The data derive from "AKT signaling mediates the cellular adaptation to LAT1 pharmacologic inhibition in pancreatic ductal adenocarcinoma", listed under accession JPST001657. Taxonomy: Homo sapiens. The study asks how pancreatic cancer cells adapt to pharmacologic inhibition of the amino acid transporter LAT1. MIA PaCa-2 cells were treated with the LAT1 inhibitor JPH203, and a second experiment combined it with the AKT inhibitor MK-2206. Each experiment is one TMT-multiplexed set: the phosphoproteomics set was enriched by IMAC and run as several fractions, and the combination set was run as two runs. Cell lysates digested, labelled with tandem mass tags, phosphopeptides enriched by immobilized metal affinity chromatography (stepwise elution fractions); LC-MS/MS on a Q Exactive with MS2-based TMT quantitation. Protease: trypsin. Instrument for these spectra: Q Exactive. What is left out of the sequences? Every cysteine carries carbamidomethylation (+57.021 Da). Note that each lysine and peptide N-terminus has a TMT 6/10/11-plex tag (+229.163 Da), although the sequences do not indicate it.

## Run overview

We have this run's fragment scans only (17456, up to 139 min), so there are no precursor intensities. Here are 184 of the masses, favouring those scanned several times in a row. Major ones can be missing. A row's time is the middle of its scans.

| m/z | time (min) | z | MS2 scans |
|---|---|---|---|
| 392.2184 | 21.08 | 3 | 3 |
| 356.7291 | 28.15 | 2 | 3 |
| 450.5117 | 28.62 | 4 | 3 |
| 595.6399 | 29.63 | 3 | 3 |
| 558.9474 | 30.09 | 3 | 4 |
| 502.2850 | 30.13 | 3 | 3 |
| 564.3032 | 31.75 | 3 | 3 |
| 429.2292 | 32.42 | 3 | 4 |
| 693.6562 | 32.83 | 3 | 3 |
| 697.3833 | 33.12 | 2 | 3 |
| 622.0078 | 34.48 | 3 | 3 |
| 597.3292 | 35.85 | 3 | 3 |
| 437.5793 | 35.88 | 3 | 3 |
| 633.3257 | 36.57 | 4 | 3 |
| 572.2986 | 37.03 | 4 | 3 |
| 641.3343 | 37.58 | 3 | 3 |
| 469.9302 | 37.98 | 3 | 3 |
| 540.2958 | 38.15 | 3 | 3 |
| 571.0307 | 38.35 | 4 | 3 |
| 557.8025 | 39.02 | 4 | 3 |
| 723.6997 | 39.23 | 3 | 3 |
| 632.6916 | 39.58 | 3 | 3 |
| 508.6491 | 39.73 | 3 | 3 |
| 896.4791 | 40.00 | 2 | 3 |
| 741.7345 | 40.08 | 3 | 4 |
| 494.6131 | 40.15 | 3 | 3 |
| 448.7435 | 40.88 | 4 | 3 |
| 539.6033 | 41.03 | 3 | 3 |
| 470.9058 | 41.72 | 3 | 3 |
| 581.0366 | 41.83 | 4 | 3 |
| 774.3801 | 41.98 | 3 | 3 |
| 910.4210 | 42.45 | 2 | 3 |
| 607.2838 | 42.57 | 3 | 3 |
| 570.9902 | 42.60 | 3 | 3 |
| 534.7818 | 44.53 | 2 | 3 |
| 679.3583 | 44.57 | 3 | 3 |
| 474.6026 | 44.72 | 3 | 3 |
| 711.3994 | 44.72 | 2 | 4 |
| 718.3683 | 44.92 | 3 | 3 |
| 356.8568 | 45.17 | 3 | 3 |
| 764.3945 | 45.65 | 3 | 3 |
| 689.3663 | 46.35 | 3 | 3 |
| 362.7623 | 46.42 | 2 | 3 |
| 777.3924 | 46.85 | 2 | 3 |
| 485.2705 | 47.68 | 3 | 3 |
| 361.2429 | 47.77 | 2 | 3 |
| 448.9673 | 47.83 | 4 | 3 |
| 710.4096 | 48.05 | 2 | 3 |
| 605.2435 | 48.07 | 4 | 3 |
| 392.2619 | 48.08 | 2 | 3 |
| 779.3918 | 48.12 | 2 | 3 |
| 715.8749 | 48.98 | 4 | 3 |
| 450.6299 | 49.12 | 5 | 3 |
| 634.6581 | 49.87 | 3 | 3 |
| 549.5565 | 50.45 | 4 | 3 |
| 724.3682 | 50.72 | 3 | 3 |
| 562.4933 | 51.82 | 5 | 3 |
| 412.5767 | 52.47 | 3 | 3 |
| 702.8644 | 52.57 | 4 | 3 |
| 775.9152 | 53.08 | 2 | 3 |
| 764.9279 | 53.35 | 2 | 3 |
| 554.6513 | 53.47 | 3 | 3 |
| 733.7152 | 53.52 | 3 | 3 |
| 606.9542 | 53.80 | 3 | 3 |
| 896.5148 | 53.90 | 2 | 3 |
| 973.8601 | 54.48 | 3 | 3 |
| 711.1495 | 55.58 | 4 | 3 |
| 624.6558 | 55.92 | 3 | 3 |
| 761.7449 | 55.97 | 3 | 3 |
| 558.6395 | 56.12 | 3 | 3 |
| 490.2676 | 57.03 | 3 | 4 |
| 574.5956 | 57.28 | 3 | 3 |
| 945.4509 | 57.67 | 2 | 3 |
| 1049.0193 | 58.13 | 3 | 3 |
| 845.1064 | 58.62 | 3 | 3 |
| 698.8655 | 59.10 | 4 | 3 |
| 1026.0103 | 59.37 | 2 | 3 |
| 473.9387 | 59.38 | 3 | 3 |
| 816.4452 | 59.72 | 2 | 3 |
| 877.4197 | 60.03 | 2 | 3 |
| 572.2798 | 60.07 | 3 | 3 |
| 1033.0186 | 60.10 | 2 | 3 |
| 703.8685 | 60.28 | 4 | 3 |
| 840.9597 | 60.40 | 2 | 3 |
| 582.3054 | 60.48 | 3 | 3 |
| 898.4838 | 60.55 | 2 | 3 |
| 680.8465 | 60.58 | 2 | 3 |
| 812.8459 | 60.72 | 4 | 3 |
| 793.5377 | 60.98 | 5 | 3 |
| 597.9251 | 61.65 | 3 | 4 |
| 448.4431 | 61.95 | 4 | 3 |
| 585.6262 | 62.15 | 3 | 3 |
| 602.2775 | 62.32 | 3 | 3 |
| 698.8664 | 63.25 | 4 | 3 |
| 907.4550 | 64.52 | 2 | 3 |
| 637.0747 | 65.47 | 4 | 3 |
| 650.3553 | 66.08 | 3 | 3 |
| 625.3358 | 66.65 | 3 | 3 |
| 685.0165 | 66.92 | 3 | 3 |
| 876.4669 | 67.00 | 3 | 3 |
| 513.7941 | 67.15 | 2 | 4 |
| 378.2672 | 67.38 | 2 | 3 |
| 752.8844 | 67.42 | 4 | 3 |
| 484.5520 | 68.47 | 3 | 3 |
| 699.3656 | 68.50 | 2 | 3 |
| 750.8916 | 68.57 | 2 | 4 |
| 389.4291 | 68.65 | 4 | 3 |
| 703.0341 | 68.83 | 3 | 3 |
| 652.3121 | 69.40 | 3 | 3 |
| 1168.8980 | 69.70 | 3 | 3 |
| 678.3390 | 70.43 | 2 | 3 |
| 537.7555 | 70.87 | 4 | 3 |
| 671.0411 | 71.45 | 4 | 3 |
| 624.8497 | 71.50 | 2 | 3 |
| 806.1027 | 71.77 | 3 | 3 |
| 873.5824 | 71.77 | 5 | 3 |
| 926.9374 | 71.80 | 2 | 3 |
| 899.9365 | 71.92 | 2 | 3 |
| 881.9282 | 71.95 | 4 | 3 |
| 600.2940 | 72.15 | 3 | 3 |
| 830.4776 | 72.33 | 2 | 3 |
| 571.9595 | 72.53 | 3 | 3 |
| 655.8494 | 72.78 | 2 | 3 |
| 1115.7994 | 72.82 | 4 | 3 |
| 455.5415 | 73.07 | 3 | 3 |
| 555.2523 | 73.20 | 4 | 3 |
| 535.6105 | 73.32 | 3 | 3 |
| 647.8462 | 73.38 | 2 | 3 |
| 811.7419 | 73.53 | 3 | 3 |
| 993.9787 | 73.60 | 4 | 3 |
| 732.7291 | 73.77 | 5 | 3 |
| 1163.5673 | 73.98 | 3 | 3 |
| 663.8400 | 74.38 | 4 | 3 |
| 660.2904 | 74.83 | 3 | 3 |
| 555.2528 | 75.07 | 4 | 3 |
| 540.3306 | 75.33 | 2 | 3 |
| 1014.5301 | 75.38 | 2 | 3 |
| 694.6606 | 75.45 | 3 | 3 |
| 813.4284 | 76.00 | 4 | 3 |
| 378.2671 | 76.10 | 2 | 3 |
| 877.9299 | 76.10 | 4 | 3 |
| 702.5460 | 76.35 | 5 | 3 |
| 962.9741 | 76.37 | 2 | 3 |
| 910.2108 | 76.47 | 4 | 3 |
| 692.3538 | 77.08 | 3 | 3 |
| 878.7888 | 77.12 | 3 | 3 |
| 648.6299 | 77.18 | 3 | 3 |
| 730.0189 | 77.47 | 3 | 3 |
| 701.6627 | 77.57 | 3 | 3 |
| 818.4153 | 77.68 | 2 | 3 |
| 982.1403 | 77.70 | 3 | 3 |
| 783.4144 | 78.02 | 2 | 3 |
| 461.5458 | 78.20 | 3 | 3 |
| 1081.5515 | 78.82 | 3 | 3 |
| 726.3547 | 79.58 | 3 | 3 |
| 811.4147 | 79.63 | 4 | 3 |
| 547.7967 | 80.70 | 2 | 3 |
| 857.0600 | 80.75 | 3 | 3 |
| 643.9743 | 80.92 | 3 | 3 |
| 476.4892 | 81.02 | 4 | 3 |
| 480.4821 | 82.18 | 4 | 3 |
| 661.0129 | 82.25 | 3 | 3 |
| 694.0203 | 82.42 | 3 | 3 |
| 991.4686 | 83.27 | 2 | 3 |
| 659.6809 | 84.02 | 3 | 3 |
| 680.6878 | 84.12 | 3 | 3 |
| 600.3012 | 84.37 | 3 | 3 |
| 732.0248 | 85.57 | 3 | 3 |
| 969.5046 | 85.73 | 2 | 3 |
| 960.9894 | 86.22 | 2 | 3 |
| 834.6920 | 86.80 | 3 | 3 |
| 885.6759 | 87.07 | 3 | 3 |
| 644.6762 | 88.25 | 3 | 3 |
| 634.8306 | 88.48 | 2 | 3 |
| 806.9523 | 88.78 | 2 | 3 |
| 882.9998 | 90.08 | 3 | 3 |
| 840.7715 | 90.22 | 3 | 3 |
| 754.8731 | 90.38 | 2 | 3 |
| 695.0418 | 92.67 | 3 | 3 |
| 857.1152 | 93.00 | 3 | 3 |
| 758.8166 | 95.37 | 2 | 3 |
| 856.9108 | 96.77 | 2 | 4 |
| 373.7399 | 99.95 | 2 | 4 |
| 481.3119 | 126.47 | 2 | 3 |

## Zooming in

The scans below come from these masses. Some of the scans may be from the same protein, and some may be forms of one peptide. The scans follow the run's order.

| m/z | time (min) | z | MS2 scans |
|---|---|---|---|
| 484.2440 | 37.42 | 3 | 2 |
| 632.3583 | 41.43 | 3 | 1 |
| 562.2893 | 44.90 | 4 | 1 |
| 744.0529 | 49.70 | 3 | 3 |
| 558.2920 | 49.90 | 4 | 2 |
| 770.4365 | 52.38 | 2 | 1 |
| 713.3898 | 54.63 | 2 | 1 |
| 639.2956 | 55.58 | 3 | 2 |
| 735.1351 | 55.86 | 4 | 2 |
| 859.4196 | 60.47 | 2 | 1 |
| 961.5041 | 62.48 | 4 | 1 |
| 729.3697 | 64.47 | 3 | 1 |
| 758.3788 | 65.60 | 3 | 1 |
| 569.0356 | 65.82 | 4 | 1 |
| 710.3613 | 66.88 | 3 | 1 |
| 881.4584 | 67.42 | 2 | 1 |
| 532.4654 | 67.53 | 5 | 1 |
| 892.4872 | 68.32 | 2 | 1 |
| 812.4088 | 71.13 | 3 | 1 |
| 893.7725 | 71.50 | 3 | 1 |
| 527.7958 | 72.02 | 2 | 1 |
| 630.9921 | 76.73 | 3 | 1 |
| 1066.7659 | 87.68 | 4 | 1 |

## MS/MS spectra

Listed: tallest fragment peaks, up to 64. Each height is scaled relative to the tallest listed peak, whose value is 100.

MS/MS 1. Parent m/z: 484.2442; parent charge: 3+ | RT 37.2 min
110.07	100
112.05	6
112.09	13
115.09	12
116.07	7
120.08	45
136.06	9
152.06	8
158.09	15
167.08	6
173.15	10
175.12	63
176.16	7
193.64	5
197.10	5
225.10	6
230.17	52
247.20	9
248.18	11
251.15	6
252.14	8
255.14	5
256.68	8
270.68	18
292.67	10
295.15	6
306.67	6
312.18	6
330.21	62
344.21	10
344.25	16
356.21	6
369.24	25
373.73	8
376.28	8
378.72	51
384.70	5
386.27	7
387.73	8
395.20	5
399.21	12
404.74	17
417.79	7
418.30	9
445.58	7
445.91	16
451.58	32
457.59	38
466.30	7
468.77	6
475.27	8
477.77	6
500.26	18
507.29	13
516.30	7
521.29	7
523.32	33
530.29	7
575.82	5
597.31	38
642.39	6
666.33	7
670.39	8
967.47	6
Match: RPGFS(ph)PTSHR
Posterior probability: 0.99
From: General transcription factor 3C polypeptide 2 (GTF3C2, Q8WUA4)
Annotated peaks: Imm-H 110.07, Imm-R-NH3 112.09, Imm-F 120.08, y1-NH3 158.09, y1 175.12, b1(2+) 193.64, SH-CO internal 197.10, SH internal 225.10, whole tag 230.17, b3(2+) 270.68, y2-NH3 295.15, y2 312.18, b4(2+) 344.21, b5-H3PO4(2+) 378.72, b1 386.27, y3 399.21, p-H3PO4(3+) 451.58, b2-NH3 466.30, b7-H3PO4(2+) 477.77, y4 500.26, b8-H3PO4(2+) 521.29, b3-NH3 523.32, y5 597.31, y6-H3PO4 666.33, b4-NH3 670.39, y9-H3PO4 967.47

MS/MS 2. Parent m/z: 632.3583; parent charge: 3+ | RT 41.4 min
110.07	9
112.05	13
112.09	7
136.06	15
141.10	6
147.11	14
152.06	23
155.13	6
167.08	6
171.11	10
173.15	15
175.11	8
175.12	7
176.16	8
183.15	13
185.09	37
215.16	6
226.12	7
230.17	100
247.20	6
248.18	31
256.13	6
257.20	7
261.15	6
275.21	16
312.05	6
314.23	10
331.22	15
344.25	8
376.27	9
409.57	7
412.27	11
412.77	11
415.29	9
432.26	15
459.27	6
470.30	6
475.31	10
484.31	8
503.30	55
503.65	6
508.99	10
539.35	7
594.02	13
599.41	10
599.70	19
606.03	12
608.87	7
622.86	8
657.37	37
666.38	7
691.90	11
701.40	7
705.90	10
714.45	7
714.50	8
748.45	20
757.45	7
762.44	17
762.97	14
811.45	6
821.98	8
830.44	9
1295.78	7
Match: not identified

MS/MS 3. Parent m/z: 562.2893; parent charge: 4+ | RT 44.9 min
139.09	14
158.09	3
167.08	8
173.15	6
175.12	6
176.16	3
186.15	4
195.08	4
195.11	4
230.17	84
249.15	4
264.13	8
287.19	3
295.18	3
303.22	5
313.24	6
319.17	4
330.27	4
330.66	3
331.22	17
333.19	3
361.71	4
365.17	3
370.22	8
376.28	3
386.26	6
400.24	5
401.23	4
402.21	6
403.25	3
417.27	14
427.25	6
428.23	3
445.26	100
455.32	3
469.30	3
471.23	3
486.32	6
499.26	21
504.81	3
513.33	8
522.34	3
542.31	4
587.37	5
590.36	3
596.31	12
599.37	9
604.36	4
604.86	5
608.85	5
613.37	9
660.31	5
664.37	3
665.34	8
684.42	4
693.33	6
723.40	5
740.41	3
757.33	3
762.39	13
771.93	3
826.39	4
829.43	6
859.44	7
Match: TNPPTQKPPS(ph)PPM(ox)SGR
Posterior probability: 0.98
From: Abl interactor 1 (ABI1, Q8IZP0)
Annotated peaks: y1-NH3 158.09, y1 175.12, whole tag 230.17, a1 303.22, y3 319.17, y6(2+) 330.66, b1 331.22, y7-H3PO4(2+) 365.17, y4-CH4SO 402.21, a2 417.27, b2-H2O 427.25, b2-NH3 428.23, b2 445.26, y5-CH4SO 499.26, b3 542.31, TQK internal 587.37, y6-CH4SO 596.31, b7-H2O(2+) 604.36, b7-H2O(2+) iso1 604.86, b7(2+) 613.37, y6 660.31, PTQK internal 684.42, b5 740.41, y8-H3PO4 826.39

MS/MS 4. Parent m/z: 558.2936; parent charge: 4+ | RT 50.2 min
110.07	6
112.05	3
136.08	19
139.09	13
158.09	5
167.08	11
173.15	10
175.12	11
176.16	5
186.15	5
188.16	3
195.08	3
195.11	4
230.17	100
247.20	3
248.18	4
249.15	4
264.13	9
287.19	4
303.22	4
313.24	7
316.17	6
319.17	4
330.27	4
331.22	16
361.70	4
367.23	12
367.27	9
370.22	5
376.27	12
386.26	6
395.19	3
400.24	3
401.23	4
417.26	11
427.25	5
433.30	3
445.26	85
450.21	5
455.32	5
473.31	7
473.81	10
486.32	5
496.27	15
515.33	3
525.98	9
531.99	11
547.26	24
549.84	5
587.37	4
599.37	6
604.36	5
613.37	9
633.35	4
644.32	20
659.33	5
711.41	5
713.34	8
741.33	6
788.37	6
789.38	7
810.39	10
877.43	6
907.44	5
Compared with scan 3, the neutral mass is about 15.98 Da lighter. The peaks in common include scan 3's b1, b2, b7(2+), y1 and y3. Moved by the same mass: that scan's y6 to 644.32.
Match: TNPPTQKPPS(ph)PPMSGR
Posterior probability: 0.98
From: Abl interactor 1 (ABI1, Q8IZP0)
Annotated peaks: y1-NH3 158.09, y1 175.12, whole tag 230.17, a1 303.22, y3 319.17, b1 331.22, a2 417.26, b2-H2O 427.25, b2 445.26, y4 450.21, y5 547.26, TQK internal 587.37, b7-H2O(2+) 604.36, b7(2+) 613.37, y6 644.32, y7-H3PO4 713.34, y8-H3PO4 810.39, y9-H3PO4 907.44

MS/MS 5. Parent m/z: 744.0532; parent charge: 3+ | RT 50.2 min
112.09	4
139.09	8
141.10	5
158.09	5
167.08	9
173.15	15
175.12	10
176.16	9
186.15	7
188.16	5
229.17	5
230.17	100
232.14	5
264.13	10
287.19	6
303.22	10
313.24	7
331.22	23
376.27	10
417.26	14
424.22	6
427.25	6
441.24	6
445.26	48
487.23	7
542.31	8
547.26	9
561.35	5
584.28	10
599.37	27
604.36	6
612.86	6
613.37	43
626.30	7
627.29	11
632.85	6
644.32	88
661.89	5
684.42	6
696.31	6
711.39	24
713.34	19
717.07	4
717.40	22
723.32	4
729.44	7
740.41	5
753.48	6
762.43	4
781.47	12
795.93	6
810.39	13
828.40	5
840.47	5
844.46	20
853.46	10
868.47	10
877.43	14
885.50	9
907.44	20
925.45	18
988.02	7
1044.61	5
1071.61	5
Same neutral mass as scan 4, at another charge and at about the same time. Shared peaks include scan 4's b1, b2, b7(2+), y1, y5 and y6.
Match: TNPPTQKPPS(ph)PPMSGR
Posterior probability: 0.99
From: Abl interactor 1 (ABI1, Q8IZP0)
Annotated peaks: Imm-R-NH3 112.09, y1-NH3 158.09, y1 175.12, whole tag 230.17, y2 232.14, a1 303.22, b1 331.22, a2 417.26, PPTQ internal 424.22, b2-H2O 427.25, b2 445.26, b3 542.31, y5 547.26, b7-H2O(2+) 604.36, b7(2+) 613.37, y6-H2O 626.30, y6-NH3 627.29, y10-H3PO4(2+) 632.85, y6 644.32, b8(2+) 661.89, PTQK internal 684.42, p-H3PO4(3+) 711.39, y7-H3PO4 713.34, b5 740.41, PPTQK internal 781.47, y13-H3PO4(2+) 795.93, y8-H3PO4 810.39, a6 840.47, y14-H3PO4(2+) 844.46, b6 868.47, y9-H3PO4 907.44

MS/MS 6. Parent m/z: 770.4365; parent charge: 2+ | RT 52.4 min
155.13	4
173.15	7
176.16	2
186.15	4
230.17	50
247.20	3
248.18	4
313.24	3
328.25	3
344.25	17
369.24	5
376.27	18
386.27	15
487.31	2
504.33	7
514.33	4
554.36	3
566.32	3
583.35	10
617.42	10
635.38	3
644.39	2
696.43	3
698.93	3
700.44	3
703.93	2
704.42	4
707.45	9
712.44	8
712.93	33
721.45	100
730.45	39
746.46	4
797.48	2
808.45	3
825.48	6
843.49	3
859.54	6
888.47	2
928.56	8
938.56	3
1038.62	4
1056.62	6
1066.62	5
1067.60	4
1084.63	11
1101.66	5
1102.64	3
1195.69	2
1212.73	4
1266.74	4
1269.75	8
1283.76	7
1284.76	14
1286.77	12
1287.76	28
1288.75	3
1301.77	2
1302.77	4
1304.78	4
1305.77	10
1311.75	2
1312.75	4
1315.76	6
Match: RQS(ph)LELQK
Posterior probability: 0.99
From: Tyrosine-protein kinase BAZ1B (BAZ1B, Q9UIG0)
Annotated peaks: whole tag 230.17, y1 376.27, b1 386.27, y2-NH3 487.31, y2 504.33, b2 514.33, b3-H3PO4 583.35, y3 617.42, b4-H3PO4 696.43, p-H3PO4(2+) 721.45, y4 746.46, b5-H3PO4 825.48, y5 859.54, y6-H3PO4 928.56, b6-H3PO4 938.56, y7-H3PO4 1056.62, b7-H3PO4 1066.62

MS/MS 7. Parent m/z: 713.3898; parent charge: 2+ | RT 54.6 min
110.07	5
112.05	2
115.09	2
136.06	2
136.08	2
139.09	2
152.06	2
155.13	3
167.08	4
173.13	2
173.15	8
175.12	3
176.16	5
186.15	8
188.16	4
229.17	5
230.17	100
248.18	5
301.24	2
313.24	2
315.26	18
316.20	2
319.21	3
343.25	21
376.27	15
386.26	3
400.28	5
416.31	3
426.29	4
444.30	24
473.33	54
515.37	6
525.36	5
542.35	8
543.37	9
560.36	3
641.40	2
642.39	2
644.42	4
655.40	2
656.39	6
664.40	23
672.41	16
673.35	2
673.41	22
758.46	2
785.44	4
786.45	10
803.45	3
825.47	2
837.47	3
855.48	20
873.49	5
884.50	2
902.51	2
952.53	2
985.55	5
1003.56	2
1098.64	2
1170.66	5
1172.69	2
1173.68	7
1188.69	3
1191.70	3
Match: LTVENS(ph)PK
Posterior probability: 0.99
From: Density-regulated protein (DENR, O43583)
Annotated peaks: whole tag 230.17, a1 315.26, b1 343.25, y1 376.27, a2 416.31, b2-H2O 426.29, b2 444.30, y2 473.33, a3 515.37, b3-H2O 525.36, y3-H3PO4 542.35, b3 543.37, a4 644.42, y4-H3PO4 656.39, p-H3PO4(2+) 664.40, b4 672.41, a5 758.46, y5-H3PO4 785.44, b5 786.45, b6-H3PO4 855.48, y6-H3PO4 884.50, b7-H3PO4 952.53, y7-H3PO4 985.55

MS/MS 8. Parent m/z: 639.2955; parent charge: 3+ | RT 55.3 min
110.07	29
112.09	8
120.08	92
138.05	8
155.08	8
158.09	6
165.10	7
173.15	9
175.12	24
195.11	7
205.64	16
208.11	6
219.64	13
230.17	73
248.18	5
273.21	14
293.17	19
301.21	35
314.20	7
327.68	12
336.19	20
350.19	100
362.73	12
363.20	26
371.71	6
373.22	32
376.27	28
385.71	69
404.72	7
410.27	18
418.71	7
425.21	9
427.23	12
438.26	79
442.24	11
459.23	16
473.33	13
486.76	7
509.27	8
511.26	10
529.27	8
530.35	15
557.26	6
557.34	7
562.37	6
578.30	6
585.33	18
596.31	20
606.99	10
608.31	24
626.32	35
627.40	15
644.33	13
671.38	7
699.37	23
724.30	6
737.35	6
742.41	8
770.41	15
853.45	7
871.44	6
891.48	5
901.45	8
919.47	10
Match: AHFNAM(ox)FQPSS(ph)PTR
Posterior probability: 0.90
Alternative assignments: AHFNAM(ox)FQPS(ph)SPTR (0.05)
From: General transcription factor 3C polypeptide 2 (GTF3C2, Q8WUA4)
Annotated peaks (first sequence): Imm-H 110.07, Imm-R-NH3 112.09, Imm-F 120.08, y1-NH3 158.09, y1 175.12, b2(2+) 219.64, whole tag 230.17, a1 273.21, b3(2+) 293.17, b1 301.21, b4(2+) 350.19, y3 373.22, b5(2+) 385.71, a2 410.27, b2 438.26, y4-H3PO4 442.24, b6(2+) 459.23, y5-H3PO4 529.27, a3 557.34, b3 585.33, y6-H3PO4 626.32, a4 671.38, b4 699.37, y6 724.30, a5 742.41, b5 770.41, b6-CH4SO 853.45, y8-H3PO4 901.45

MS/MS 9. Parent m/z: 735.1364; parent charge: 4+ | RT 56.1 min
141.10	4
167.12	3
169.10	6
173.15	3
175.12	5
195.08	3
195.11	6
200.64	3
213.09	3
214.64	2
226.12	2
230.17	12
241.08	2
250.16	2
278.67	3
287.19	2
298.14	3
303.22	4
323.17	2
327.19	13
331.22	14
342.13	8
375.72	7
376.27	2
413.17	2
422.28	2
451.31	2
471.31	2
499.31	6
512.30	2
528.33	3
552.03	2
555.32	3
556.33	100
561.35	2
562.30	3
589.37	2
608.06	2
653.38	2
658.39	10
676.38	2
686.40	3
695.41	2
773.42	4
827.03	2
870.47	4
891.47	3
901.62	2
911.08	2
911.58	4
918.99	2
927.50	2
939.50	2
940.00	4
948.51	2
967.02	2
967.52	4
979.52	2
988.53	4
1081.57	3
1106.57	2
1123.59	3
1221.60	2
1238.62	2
Match: TPAGPPPPPPPPLRN(deam)GHRDS(ph)ITTVR
Posterior probability: 0.90
From: WAS/WASL-interacting protein family member 2 (WIPF2, Q8TF74)
Annotated peaks: PA-CO internal 141.10, PP-CO internal 167.12, PA internal 169.10, y1 175.12, PP internal 195.11, PAG internal 226.12, whole tag 230.17, a1 303.22, PAGP internal 323.17, b1 331.22, a3 471.31, b3 499.31, a4 528.33, b4 556.33, PPPLR internal 561.35, y10-H3PO4(2+) 562.30, y5 589.37, b5 653.38, y6-H3PO4 658.39, y7-H3PO4 773.42, y17-H3PO4(2+) 948.51, y10-H3PO4 1123.59, y11-H3PO4 1238.62

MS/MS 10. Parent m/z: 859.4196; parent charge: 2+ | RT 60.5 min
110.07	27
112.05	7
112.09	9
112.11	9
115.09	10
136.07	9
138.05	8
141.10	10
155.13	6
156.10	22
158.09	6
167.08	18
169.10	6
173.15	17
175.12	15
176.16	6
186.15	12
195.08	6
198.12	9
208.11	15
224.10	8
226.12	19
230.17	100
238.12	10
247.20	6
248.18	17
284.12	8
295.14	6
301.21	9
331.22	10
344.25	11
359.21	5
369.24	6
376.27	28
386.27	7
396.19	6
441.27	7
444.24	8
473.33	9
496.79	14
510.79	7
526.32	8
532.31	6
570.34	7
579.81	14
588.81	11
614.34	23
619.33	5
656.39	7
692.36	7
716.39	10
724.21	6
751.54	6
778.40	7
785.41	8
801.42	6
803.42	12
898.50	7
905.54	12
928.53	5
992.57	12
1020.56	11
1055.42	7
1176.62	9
Match: no confident match

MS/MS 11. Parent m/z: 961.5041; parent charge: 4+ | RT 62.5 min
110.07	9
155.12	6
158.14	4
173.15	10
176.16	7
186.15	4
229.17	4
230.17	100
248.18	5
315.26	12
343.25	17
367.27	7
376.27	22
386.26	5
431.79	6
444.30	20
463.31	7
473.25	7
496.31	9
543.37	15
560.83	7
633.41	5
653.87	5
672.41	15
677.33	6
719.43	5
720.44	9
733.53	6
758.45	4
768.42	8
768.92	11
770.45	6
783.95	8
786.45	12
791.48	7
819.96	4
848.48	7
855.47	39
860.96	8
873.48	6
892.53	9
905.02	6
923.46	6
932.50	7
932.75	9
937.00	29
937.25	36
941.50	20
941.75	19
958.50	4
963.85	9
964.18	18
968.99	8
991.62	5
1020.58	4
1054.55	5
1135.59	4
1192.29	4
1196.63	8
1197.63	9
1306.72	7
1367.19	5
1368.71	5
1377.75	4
Match: LTVENS(ph)PKQEAGISEGQGTAGEEEEKK selected as M+1
Posterior probability: 0.95
From: Density-regulated protein (DENR, O43583)
Annotated peaks: whole tag 230.17, a1 315.26, b1 343.25, y2(2+) 367.27, y1 376.27, y3(2+) 431.79, b2 444.30, y4(2+) 496.31, b3 543.37, y5(2+) 560.83, y7(2+) 653.87, b4 672.41, b9-H3PO4(2+) 719.43, y2 733.53, a5 758.45, b9(2+) 768.42, b9(2+) iso1 768.92, b10-H3PO4(2+) 783.95, b5 786.45, b6-H3PO4 855.47, y12(2+) 860.96, y21(3+) 963.85, y21(3+) iso1 964.18, y14(2+) 968.99, y4 991.62, y7 1306.72, y8 1377.75

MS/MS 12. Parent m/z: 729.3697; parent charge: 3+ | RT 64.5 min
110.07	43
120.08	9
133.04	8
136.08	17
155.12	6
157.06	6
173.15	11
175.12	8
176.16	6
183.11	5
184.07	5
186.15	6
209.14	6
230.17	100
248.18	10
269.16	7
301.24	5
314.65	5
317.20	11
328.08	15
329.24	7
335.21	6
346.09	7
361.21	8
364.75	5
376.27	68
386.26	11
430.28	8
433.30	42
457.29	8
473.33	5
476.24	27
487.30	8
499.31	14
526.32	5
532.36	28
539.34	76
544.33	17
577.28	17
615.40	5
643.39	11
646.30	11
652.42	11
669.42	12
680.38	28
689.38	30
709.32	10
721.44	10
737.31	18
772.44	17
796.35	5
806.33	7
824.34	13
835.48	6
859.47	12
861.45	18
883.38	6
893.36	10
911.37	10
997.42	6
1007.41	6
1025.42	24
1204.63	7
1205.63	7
Match: GVASVESSS(ph)GEAFHVGK
Posterior probability: 0.50
Alternative assignments: GVASVESS(ph)SGEAFHVGK (0.45)
From: Alpha-2-HS-glycoprotein (AHSG, P12763, Bos taurus), a common contaminant
Annotated peaks (first sequence): Imm-H 110.07, Imm-F 120.08, whole tag 230.17, y4(2+) 335.21, y1 376.27, b2 386.26, y2 433.30, b3 457.29, b4-H2O 526.32, y3 532.36, b4 544.33, a5 615.40, b5 643.39, y4 669.42, b6 772.44, b7 859.47

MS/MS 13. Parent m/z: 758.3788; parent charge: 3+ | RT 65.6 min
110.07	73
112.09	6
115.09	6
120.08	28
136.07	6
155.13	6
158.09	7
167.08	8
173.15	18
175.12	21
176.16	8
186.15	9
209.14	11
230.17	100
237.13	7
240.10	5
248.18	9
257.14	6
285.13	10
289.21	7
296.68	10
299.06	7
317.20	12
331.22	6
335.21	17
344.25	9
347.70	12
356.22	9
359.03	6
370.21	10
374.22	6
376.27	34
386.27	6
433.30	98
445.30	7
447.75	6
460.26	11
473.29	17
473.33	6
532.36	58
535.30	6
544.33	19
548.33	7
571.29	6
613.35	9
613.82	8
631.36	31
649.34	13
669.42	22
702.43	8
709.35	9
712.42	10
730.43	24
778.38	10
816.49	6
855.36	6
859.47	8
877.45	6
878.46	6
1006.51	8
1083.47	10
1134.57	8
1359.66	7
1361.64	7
Match: SGVASVES(ph)SSGEAFHVGK
Posterior probability: 0.40
Alternative assignments: SGVASVESS(ph)SGEAFHVGK (0.30); SGVASVESSS(ph)GEAFHVGK (0.25)
From: Alpha-2-HS-glycoprotein (AHSG, P12763, Bos taurus), a common contaminant
Annotated peaks (first sequence): Imm-H 110.07, Imm-F 120.08, HV-CO internal 209.14, whole tag 230.17, HV internal 237.13, FH-CO internal 257.14, FH internal 285.13, a1 289.21, b1 317.20, y4(2+) 335.21, b2-H2O 356.22, b2 374.22, y1 376.27, y2 433.30, a3 445.30, b3 473.29, y3 532.36, b4 544.33, b5-H2O 613.35, b5 631.36, y4 669.42, a6 702.43, b6-H2O 712.42, b6 730.43, y5 816.49, b7 859.47, b13-H3PO4 1359.66

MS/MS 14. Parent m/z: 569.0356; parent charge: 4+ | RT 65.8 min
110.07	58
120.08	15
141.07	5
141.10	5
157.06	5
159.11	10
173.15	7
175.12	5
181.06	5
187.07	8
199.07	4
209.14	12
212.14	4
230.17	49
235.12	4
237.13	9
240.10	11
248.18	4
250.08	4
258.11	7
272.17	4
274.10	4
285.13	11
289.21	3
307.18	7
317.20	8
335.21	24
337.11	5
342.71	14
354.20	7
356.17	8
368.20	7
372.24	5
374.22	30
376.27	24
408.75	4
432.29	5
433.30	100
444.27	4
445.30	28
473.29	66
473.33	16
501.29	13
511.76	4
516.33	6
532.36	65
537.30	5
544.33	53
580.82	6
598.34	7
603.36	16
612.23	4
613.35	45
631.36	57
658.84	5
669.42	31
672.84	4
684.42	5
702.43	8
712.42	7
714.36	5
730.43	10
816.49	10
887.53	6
Match: SGVASVES(ph)SSGEAFHVGK
Posterior probability: 0.55
Alternative assignments: SGVASVESS(ph)SGEAFHVGK (0.35)
From: Alpha-2-HS-glycoprotein (AHSG, P12763, Bos taurus), a common contaminant
Annotated peaks (first sequence): Imm-H 110.07, Imm-F 120.08, GE internal 187.07, HV-CO internal 209.14, whole tag 230.17, HV internal 237.13, GEA-H2O internal 240.10, GEA internal 258.11, SGE internal 274.10, FH internal 285.13, a1 289.21, b1 317.20, y4(2+) 335.21, AFH internal 356.17, b2 374.22, y1 376.27, y5(2+) 408.75, y2 433.30, y6(2+) 444.27, a3 445.30, b3 473.29, a4 516.33, y3 532.36, y8(2+) 537.30, b4 544.33, y9(2+) 580.82, a5 603.36, b5-H2O 613.35, b5 631.36, y11-H3PO4(2+) 658.84, y4 669.42, a6 702.43, b6-H2O 712.42, b6 730.43, y5 816.49, y6 887.53

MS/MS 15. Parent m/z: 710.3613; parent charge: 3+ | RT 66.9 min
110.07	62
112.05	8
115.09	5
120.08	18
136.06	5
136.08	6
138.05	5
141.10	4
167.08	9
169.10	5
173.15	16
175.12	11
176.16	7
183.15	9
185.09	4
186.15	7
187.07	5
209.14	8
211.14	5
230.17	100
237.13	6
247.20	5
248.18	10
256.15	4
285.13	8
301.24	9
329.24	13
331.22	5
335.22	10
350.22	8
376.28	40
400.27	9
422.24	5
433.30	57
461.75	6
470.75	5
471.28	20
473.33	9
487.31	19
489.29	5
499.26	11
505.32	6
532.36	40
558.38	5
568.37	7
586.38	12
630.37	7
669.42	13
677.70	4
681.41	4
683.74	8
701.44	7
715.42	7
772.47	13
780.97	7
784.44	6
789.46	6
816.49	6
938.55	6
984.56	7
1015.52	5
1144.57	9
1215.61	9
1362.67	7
Match: VASVES(ph)SSGEAFHVGK
Posterior probability: 0.60
Alternative assignments: VASVESSS(ph)GEAFHVGK (0.20); VASVESS(ph)SGEAFHVGK (0.20)
From: Alpha-2-HS-glycoprotein (AHSG, P12763, Bos taurus), a common contaminant
Annotated peaks (first sequence): Imm-H 110.07, Imm-F 120.08, GE internal 187.07, HV-CO internal 209.14, whole tag 230.17, HV internal 237.13, FH internal 285.13, a1 301.24, b1 329.24, y4(2+) 335.22, y1 376.28, b2 400.27, y2 433.30, b3 487.31, y3 532.36, b4-H2O 568.37, b4 586.38, y4 669.42, p-H3PO4(3+) 677.70, b5 715.42, b6-H3PO4 784.44, y5 816.49, b9-H3PO4 1015.52, b10-H3PO4 1144.57, b11-H3PO4 1215.61, b12-H3PO4 1362.67

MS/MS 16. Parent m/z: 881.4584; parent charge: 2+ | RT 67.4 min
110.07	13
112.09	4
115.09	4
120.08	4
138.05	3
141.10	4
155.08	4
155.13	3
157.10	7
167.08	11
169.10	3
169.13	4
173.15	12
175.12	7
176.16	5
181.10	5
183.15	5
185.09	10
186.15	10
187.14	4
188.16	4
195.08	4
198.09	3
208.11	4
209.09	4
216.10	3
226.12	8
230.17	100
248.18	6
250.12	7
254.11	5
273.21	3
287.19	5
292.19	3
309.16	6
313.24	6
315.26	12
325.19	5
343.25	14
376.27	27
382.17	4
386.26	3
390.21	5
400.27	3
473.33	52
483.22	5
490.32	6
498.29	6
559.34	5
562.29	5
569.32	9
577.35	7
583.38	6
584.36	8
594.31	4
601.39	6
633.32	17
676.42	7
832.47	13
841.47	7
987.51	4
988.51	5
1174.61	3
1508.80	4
Match: unidentified

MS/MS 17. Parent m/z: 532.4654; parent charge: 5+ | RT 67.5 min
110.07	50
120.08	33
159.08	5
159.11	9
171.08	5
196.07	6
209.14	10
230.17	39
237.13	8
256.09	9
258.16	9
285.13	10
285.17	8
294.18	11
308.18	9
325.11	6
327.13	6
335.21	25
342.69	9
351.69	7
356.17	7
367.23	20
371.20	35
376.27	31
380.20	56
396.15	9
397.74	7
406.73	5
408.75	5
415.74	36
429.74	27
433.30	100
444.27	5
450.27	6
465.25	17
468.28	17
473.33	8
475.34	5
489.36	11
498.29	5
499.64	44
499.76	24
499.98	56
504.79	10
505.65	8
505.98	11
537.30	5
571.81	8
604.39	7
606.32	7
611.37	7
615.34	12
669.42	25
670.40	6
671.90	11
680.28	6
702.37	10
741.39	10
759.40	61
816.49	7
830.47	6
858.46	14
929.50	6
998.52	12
Match: HTFSGVAS(ph)VESSSGEAFHVGK
Posterior probability: 0.75
Alternative assignments: HTFSGVASVESSS(ph)GEAFHVGK (0.15)
From: Alpha-2-HS-glycoprotein (AHSG, P12763, Bos taurus), a common contaminant
Annotated peaks (first sequence): Imm-H 110.07, Imm-F 120.08, HV-CO internal 209.14, whole tag 230.17, HV internal 237.13, FH internal 285.13, b3(2+) 308.18, y4(2+) 335.21, b4-H2O(2+) 342.69, b4(2+) 351.69, AFH internal 356.17, b1 367.23, b5-H2O(2+) 371.20, y1 376.27, b5(2+) 380.20, y5(2+) 408.75, b6(2+) 429.74, y2 433.30, y6(2+) 444.27, b2-H2O 450.27, b7(2+) 465.25, b2 468.28, b8-H3PO4(2+) 499.76, y8(2+) 537.30, y9-H2O(2+) 571.81, b3 615.34, y4 669.42, b4 702.37, b5-H2O 741.39, b5 759.40, y5 816.49, a6 830.47, b6 858.46, b7 929.50, b8-H3PO4 998.52

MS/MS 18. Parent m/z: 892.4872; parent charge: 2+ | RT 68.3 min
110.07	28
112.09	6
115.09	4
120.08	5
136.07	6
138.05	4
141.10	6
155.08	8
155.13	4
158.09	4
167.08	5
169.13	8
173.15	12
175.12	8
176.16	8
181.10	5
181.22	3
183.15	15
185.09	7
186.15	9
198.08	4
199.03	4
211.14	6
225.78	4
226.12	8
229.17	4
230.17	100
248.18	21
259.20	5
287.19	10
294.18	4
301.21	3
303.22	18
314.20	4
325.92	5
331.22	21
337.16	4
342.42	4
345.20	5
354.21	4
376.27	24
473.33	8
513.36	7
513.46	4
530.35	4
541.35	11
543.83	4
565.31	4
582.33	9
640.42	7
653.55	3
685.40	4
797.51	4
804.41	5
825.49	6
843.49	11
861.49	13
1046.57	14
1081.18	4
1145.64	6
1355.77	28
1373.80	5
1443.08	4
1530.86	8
Match: TPIVGQPS(ph)IPGGPVR
Posterior probability: 0.90
From: Alpha-2-HS-glycoprotein (AHSG, P12763, Bos taurus), a common contaminant
Annotated peaks: Imm-R-NH3 112.09, y1-NH3 158.09, y1 175.12, whole tag 230.17, a1 303.22, b1 331.22, y3-NH3 354.21, a3 513.36, b3 541.35, y6-NH3 565.31, y6 582.33, b4 640.42, a6 797.51, b6 825.49, p-H3PO4(2+) 843.49, y9-H3PO4 861.49, y11-H3PO4 1046.57, y12-H3PO4 1145.64, y14-H3PO4 1355.77

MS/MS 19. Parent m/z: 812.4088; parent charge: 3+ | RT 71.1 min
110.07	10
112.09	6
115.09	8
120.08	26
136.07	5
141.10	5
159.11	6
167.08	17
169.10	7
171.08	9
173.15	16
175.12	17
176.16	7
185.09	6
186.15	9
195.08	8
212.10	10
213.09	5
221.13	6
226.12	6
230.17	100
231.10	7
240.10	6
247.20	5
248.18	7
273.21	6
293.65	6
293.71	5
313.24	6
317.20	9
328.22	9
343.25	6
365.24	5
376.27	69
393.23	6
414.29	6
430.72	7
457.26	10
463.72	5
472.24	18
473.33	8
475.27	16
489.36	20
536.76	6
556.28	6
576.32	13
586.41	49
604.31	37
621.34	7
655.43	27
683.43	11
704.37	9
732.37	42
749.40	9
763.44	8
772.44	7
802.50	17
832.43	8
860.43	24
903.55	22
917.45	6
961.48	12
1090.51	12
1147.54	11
Match: SGTEQQTEGTSVTFS(ph)PLK
Posterior probability: 0.99
From: BCL-6 corepressor-like protein 1 (BCORL1, Q5H9F3)
Annotated peaks: Imm-F 120.08, TE-H2O internal 213.09, whole tag 230.17, TE internal 231.10, y3(2+) 293.71, b1 317.20, y4-H3PO4(2+) 328.22, y1 376.27, b3-H2O 457.26, b3 475.27, y2 489.36, a4 576.32, y3 586.41, b4 604.31, y4-H3PO4 655.43, a5 704.37, b5 732.37, y5-H3PO4 802.50, a6 832.43, b6 860.43, y6-H3PO4 903.55, b7 961.48, b8 1090.51, b9 1147.54

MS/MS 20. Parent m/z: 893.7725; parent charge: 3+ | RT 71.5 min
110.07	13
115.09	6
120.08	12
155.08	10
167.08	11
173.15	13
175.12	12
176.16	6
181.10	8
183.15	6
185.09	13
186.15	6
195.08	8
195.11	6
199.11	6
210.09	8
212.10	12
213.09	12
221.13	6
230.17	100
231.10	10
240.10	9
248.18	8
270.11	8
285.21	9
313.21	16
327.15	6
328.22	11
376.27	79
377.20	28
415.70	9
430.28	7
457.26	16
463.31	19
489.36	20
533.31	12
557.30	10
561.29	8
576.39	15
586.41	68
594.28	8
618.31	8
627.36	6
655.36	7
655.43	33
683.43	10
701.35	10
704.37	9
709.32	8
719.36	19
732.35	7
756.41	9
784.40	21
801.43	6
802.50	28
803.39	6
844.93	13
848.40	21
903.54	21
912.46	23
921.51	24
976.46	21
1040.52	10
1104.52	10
Relative to scan 19, this peptide measures about 244.09 Da heavier. The peaks in common include that scan's y1, y2 and y3. Shifted by that mass: scan 19's b1 to 561.29 (b3 here), b3 to 719.36 (b5 here), b4 to 848.40 (b6 here), b5 to 976.46 (b7 here), b6 to 1104.52 (b8 here).
Match: M(ox)PSGTEQQTEGTSVTFS(ph)PLK
Posterior probability: 0.99
From: BCL-6 corepressor-like protein 1 (BCORL1, Q5H9F3)
Annotated peaks: Imm-F 120.08, PS-H2O internal 167.08, PS internal 185.09, TE-H2O internal 213.09, whole tag 230.17, TE internal 231.10, y4-H3PO4(2+) 328.22, y1 376.27, b1 377.20, y2 489.36, b3 561.29, y3 586.41, b4 618.31, b5-CH4SO 655.36, y4-H3PO4 655.43, b5-H2O 701.35, b5 719.36, b6-CH4SO 784.40, y5-H3PO4 802.50, b6 848.40, y6-H3PO4 903.54, b7-CH4SO 912.46, b7 976.46, b8-CH4SO 1040.52, b8 1104.52

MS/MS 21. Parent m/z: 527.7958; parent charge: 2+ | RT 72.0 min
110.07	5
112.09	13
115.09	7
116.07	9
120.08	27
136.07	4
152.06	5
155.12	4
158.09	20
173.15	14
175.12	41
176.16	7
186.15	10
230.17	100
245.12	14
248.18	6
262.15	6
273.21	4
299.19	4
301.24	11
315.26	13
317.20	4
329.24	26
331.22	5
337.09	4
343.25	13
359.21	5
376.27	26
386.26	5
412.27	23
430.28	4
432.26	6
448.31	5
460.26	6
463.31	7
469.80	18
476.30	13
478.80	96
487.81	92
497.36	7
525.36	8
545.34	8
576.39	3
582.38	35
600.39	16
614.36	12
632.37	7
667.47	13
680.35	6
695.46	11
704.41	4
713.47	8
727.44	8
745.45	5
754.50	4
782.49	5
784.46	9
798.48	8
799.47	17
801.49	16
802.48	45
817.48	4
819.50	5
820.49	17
Match: LS(ph)LGLSR
Posterior probability: 0.90
Alternative assignments: IS(ph)LGISR (0.10)
From: PDZ and LIM domain protein 7 (PDLIM7, Q9NR12) (or a close relative)
Annotated peaks (first sequence): Imm-R-NH3 112.09, y1-NH3 158.09, y1 175.12, whole tag 230.17, y2-NH3 245.12, y2 262.15, a1 315.26, b1 343.25, b2-H3PO4 412.27, y4 432.26, p-H3PO4(2+) 478.80, b3-H3PO4 525.36, y5 545.34, b4-H3PO4 582.38, y6-H3PO4 614.36, b4 680.35, b5-H3PO4 695.46, b6-H3PO4 782.49

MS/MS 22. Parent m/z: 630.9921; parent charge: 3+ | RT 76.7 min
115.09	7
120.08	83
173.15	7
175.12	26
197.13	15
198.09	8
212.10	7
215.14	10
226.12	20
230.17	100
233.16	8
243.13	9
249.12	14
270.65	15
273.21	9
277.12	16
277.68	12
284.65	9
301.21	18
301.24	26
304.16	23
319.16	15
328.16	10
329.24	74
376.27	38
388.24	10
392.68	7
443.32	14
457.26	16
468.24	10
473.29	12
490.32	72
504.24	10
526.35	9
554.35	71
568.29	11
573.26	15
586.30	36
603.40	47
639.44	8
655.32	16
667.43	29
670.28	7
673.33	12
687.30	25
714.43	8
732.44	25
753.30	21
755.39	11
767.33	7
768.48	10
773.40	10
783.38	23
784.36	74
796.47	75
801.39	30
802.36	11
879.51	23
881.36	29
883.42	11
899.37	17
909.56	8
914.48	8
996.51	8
Match: ASS(ph)ESQIFELNK
Posterior probability: 0.95
From: Melanophilin (MLPH, Q9BV36)
Annotated peaks: Imm-F 120.08, whole tag 230.17, a1 273.21, b1 301.21, y1 376.27, b2 388.24, b3-H3PO4 457.26, y2-NH3 473.29, y2 490.32, FELN internal 504.24, b4-H3PO4 586.30, y3 603.40, b5-H3PO4 673.33, y4-H2O 714.43, y4 732.44, b5-H2O 753.30, b6-H3PO4 801.39, y5 879.51, b6-H2O 881.36, b6 899.37, b7-H3PO4 914.48

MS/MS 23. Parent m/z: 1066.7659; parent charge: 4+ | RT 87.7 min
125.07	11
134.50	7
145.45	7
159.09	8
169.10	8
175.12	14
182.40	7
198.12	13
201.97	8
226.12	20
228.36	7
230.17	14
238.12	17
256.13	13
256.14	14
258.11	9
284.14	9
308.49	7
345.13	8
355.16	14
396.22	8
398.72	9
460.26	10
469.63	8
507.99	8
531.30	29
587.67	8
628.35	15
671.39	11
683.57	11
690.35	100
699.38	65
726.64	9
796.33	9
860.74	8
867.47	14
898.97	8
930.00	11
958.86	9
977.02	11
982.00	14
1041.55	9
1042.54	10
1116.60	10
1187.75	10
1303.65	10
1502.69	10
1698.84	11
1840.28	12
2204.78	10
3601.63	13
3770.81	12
Match: TEAPAPASSTPQEPWPGPTAPS(ph)PTSRPPWAVDPAFAER selected as M+1
Posterior probability: 0.75
Alternative assignments: TEAPAPASST(ph)PQEPWPGPTAPSPTSRPPWAVDPAFAER selected as M+1 (0.05)
From: PDZ and LIM domain protein 7 (PDLIM7, Q9NR12), if the peptide is right
Annotated peaks (first sequence): Imm-W 159.09, AP internal 169.10, y1 175.12, PQ-CO internal 198.12, PQ internal 226.12, whole tag 230.17, PAS-H2O internal 238.12, PAS internal 256.13, PW-CO internal 256.14, QE internal 258.11, PW internal 284.14, PQE internal 355.16, b2 460.26, b3 531.30, b4 628.35, a5 671.39, y6 690.35, b5 699.38, b7 867.47, y16(2+) 898.97, y18-H3PO4(2+) 982.00, b9 1041.55

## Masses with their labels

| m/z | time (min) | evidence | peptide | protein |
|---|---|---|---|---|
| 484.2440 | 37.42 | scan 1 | RPGFS(ph)PTSHR | GTF3C2 |
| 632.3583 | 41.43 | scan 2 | no label | - |
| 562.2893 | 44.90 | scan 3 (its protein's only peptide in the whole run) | TNPPTQKPPS(ph)PPM(ox)SGR | ABI1 (rests on one peptide) |
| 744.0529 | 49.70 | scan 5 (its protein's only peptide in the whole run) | TNPPTQKPPS(ph)PPMSGR | ABI1 (rests on one peptide) |
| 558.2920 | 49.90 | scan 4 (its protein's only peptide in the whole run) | TNPPTQKPPS(ph)PPMSGR | ABI1 (rests on one peptide) |
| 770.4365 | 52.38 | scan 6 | RQS(ph)LELQK | BAZ1B |
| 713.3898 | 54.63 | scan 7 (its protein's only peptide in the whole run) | LTVENS(ph)PK | DENR (rests on one peptide) |
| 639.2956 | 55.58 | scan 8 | AHFNAM(ox)FQPSS(ph)PTR (site uncertain) | GTF3C2 |
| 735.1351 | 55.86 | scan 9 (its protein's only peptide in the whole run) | TPAGPPPPPPPPLRN(deam)GHRDS(ph)ITTVR | WIPF2 (rests on one peptide) |
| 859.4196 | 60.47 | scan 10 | no label | - |
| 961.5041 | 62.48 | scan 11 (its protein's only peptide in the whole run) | LTVENS(ph)PKQEAGISEGQGTAGEEEEKK selected as M+1 | DENR (rests on one peptide) |
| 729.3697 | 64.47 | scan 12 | GVASVESSS(ph)GEAFHVGK (site uncertain) | AHSG of Bos taurus, a contaminant |
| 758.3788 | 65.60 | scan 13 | SGVASVES(ph)SSGEAFHVGK (site uncertain) | AHSG of Bos taurus, a contaminant |
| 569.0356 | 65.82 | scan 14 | SGVASVES(ph)SSGEAFHVGK (site uncertain) | AHSG of Bos taurus, a contaminant |
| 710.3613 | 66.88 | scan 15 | VASVES(ph)SSGEAFHVGK (site uncertain) | AHSG of Bos taurus, a contaminant |
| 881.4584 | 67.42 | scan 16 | no label | - |
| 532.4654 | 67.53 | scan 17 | HTFSGVAS(ph)VESSSGEAFHVGK (site uncertain) | AHSG of Bos taurus, a contaminant |
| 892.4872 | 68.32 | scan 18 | TPIVGQPS(ph)IPGGPVR | AHSG of Bos taurus, a contaminant |
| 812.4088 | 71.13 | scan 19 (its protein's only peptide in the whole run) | SGTEQQTEGTSVTFS(ph)PLK | BCORL1 (rests on one peptide) |
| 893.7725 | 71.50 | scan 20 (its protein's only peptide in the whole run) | M(ox)PSGTEQQTEGTSVTFS(ph)PLK | BCORL1 (rests on one peptide) |
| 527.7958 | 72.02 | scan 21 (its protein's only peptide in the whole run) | LS(ph)LGLSR | PDLIM7 (or a close relative) (rests on one peptide) |
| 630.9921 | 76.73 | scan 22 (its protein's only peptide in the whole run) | ASS(ph)ESQIFELNK | MLPH (rests on one peptide) |
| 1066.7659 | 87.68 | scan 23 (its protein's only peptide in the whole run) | TEAPAPASSTPQEPWPGPTAPS(ph)PTSRPPWAVDPAFAER selected as M+1 (uncertain) | PDLIM7, if the peptide is right (rests on one peptide) |

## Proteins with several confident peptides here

- Scans 1 and 8: 2 peptides of General transcription factor 3C polypeptide 2 (GTF3C2, Q8WUA4). These scans cover residues 883-906 of its 911 residues.
- Scans 7 and 11: 2 peptides of Density-regulated protein (DENR, O43583). These scans cover residues 68-94 of its 198 residues.
- Scans 12, 13, 14, 15, 17 and 18: 5 peptides of Alpha-2-HS-glycoprotein (AHSG, P12763, Bos taurus), a common contaminant. These scans cover residues 313-348 of its 359 residues.
- Scans 19 and 20: 2 peptides of BCL-6 corepressor-like protein 1 (BCORL1, Q5H9F3). These scans cover residues 583-602 of its 1785 residues.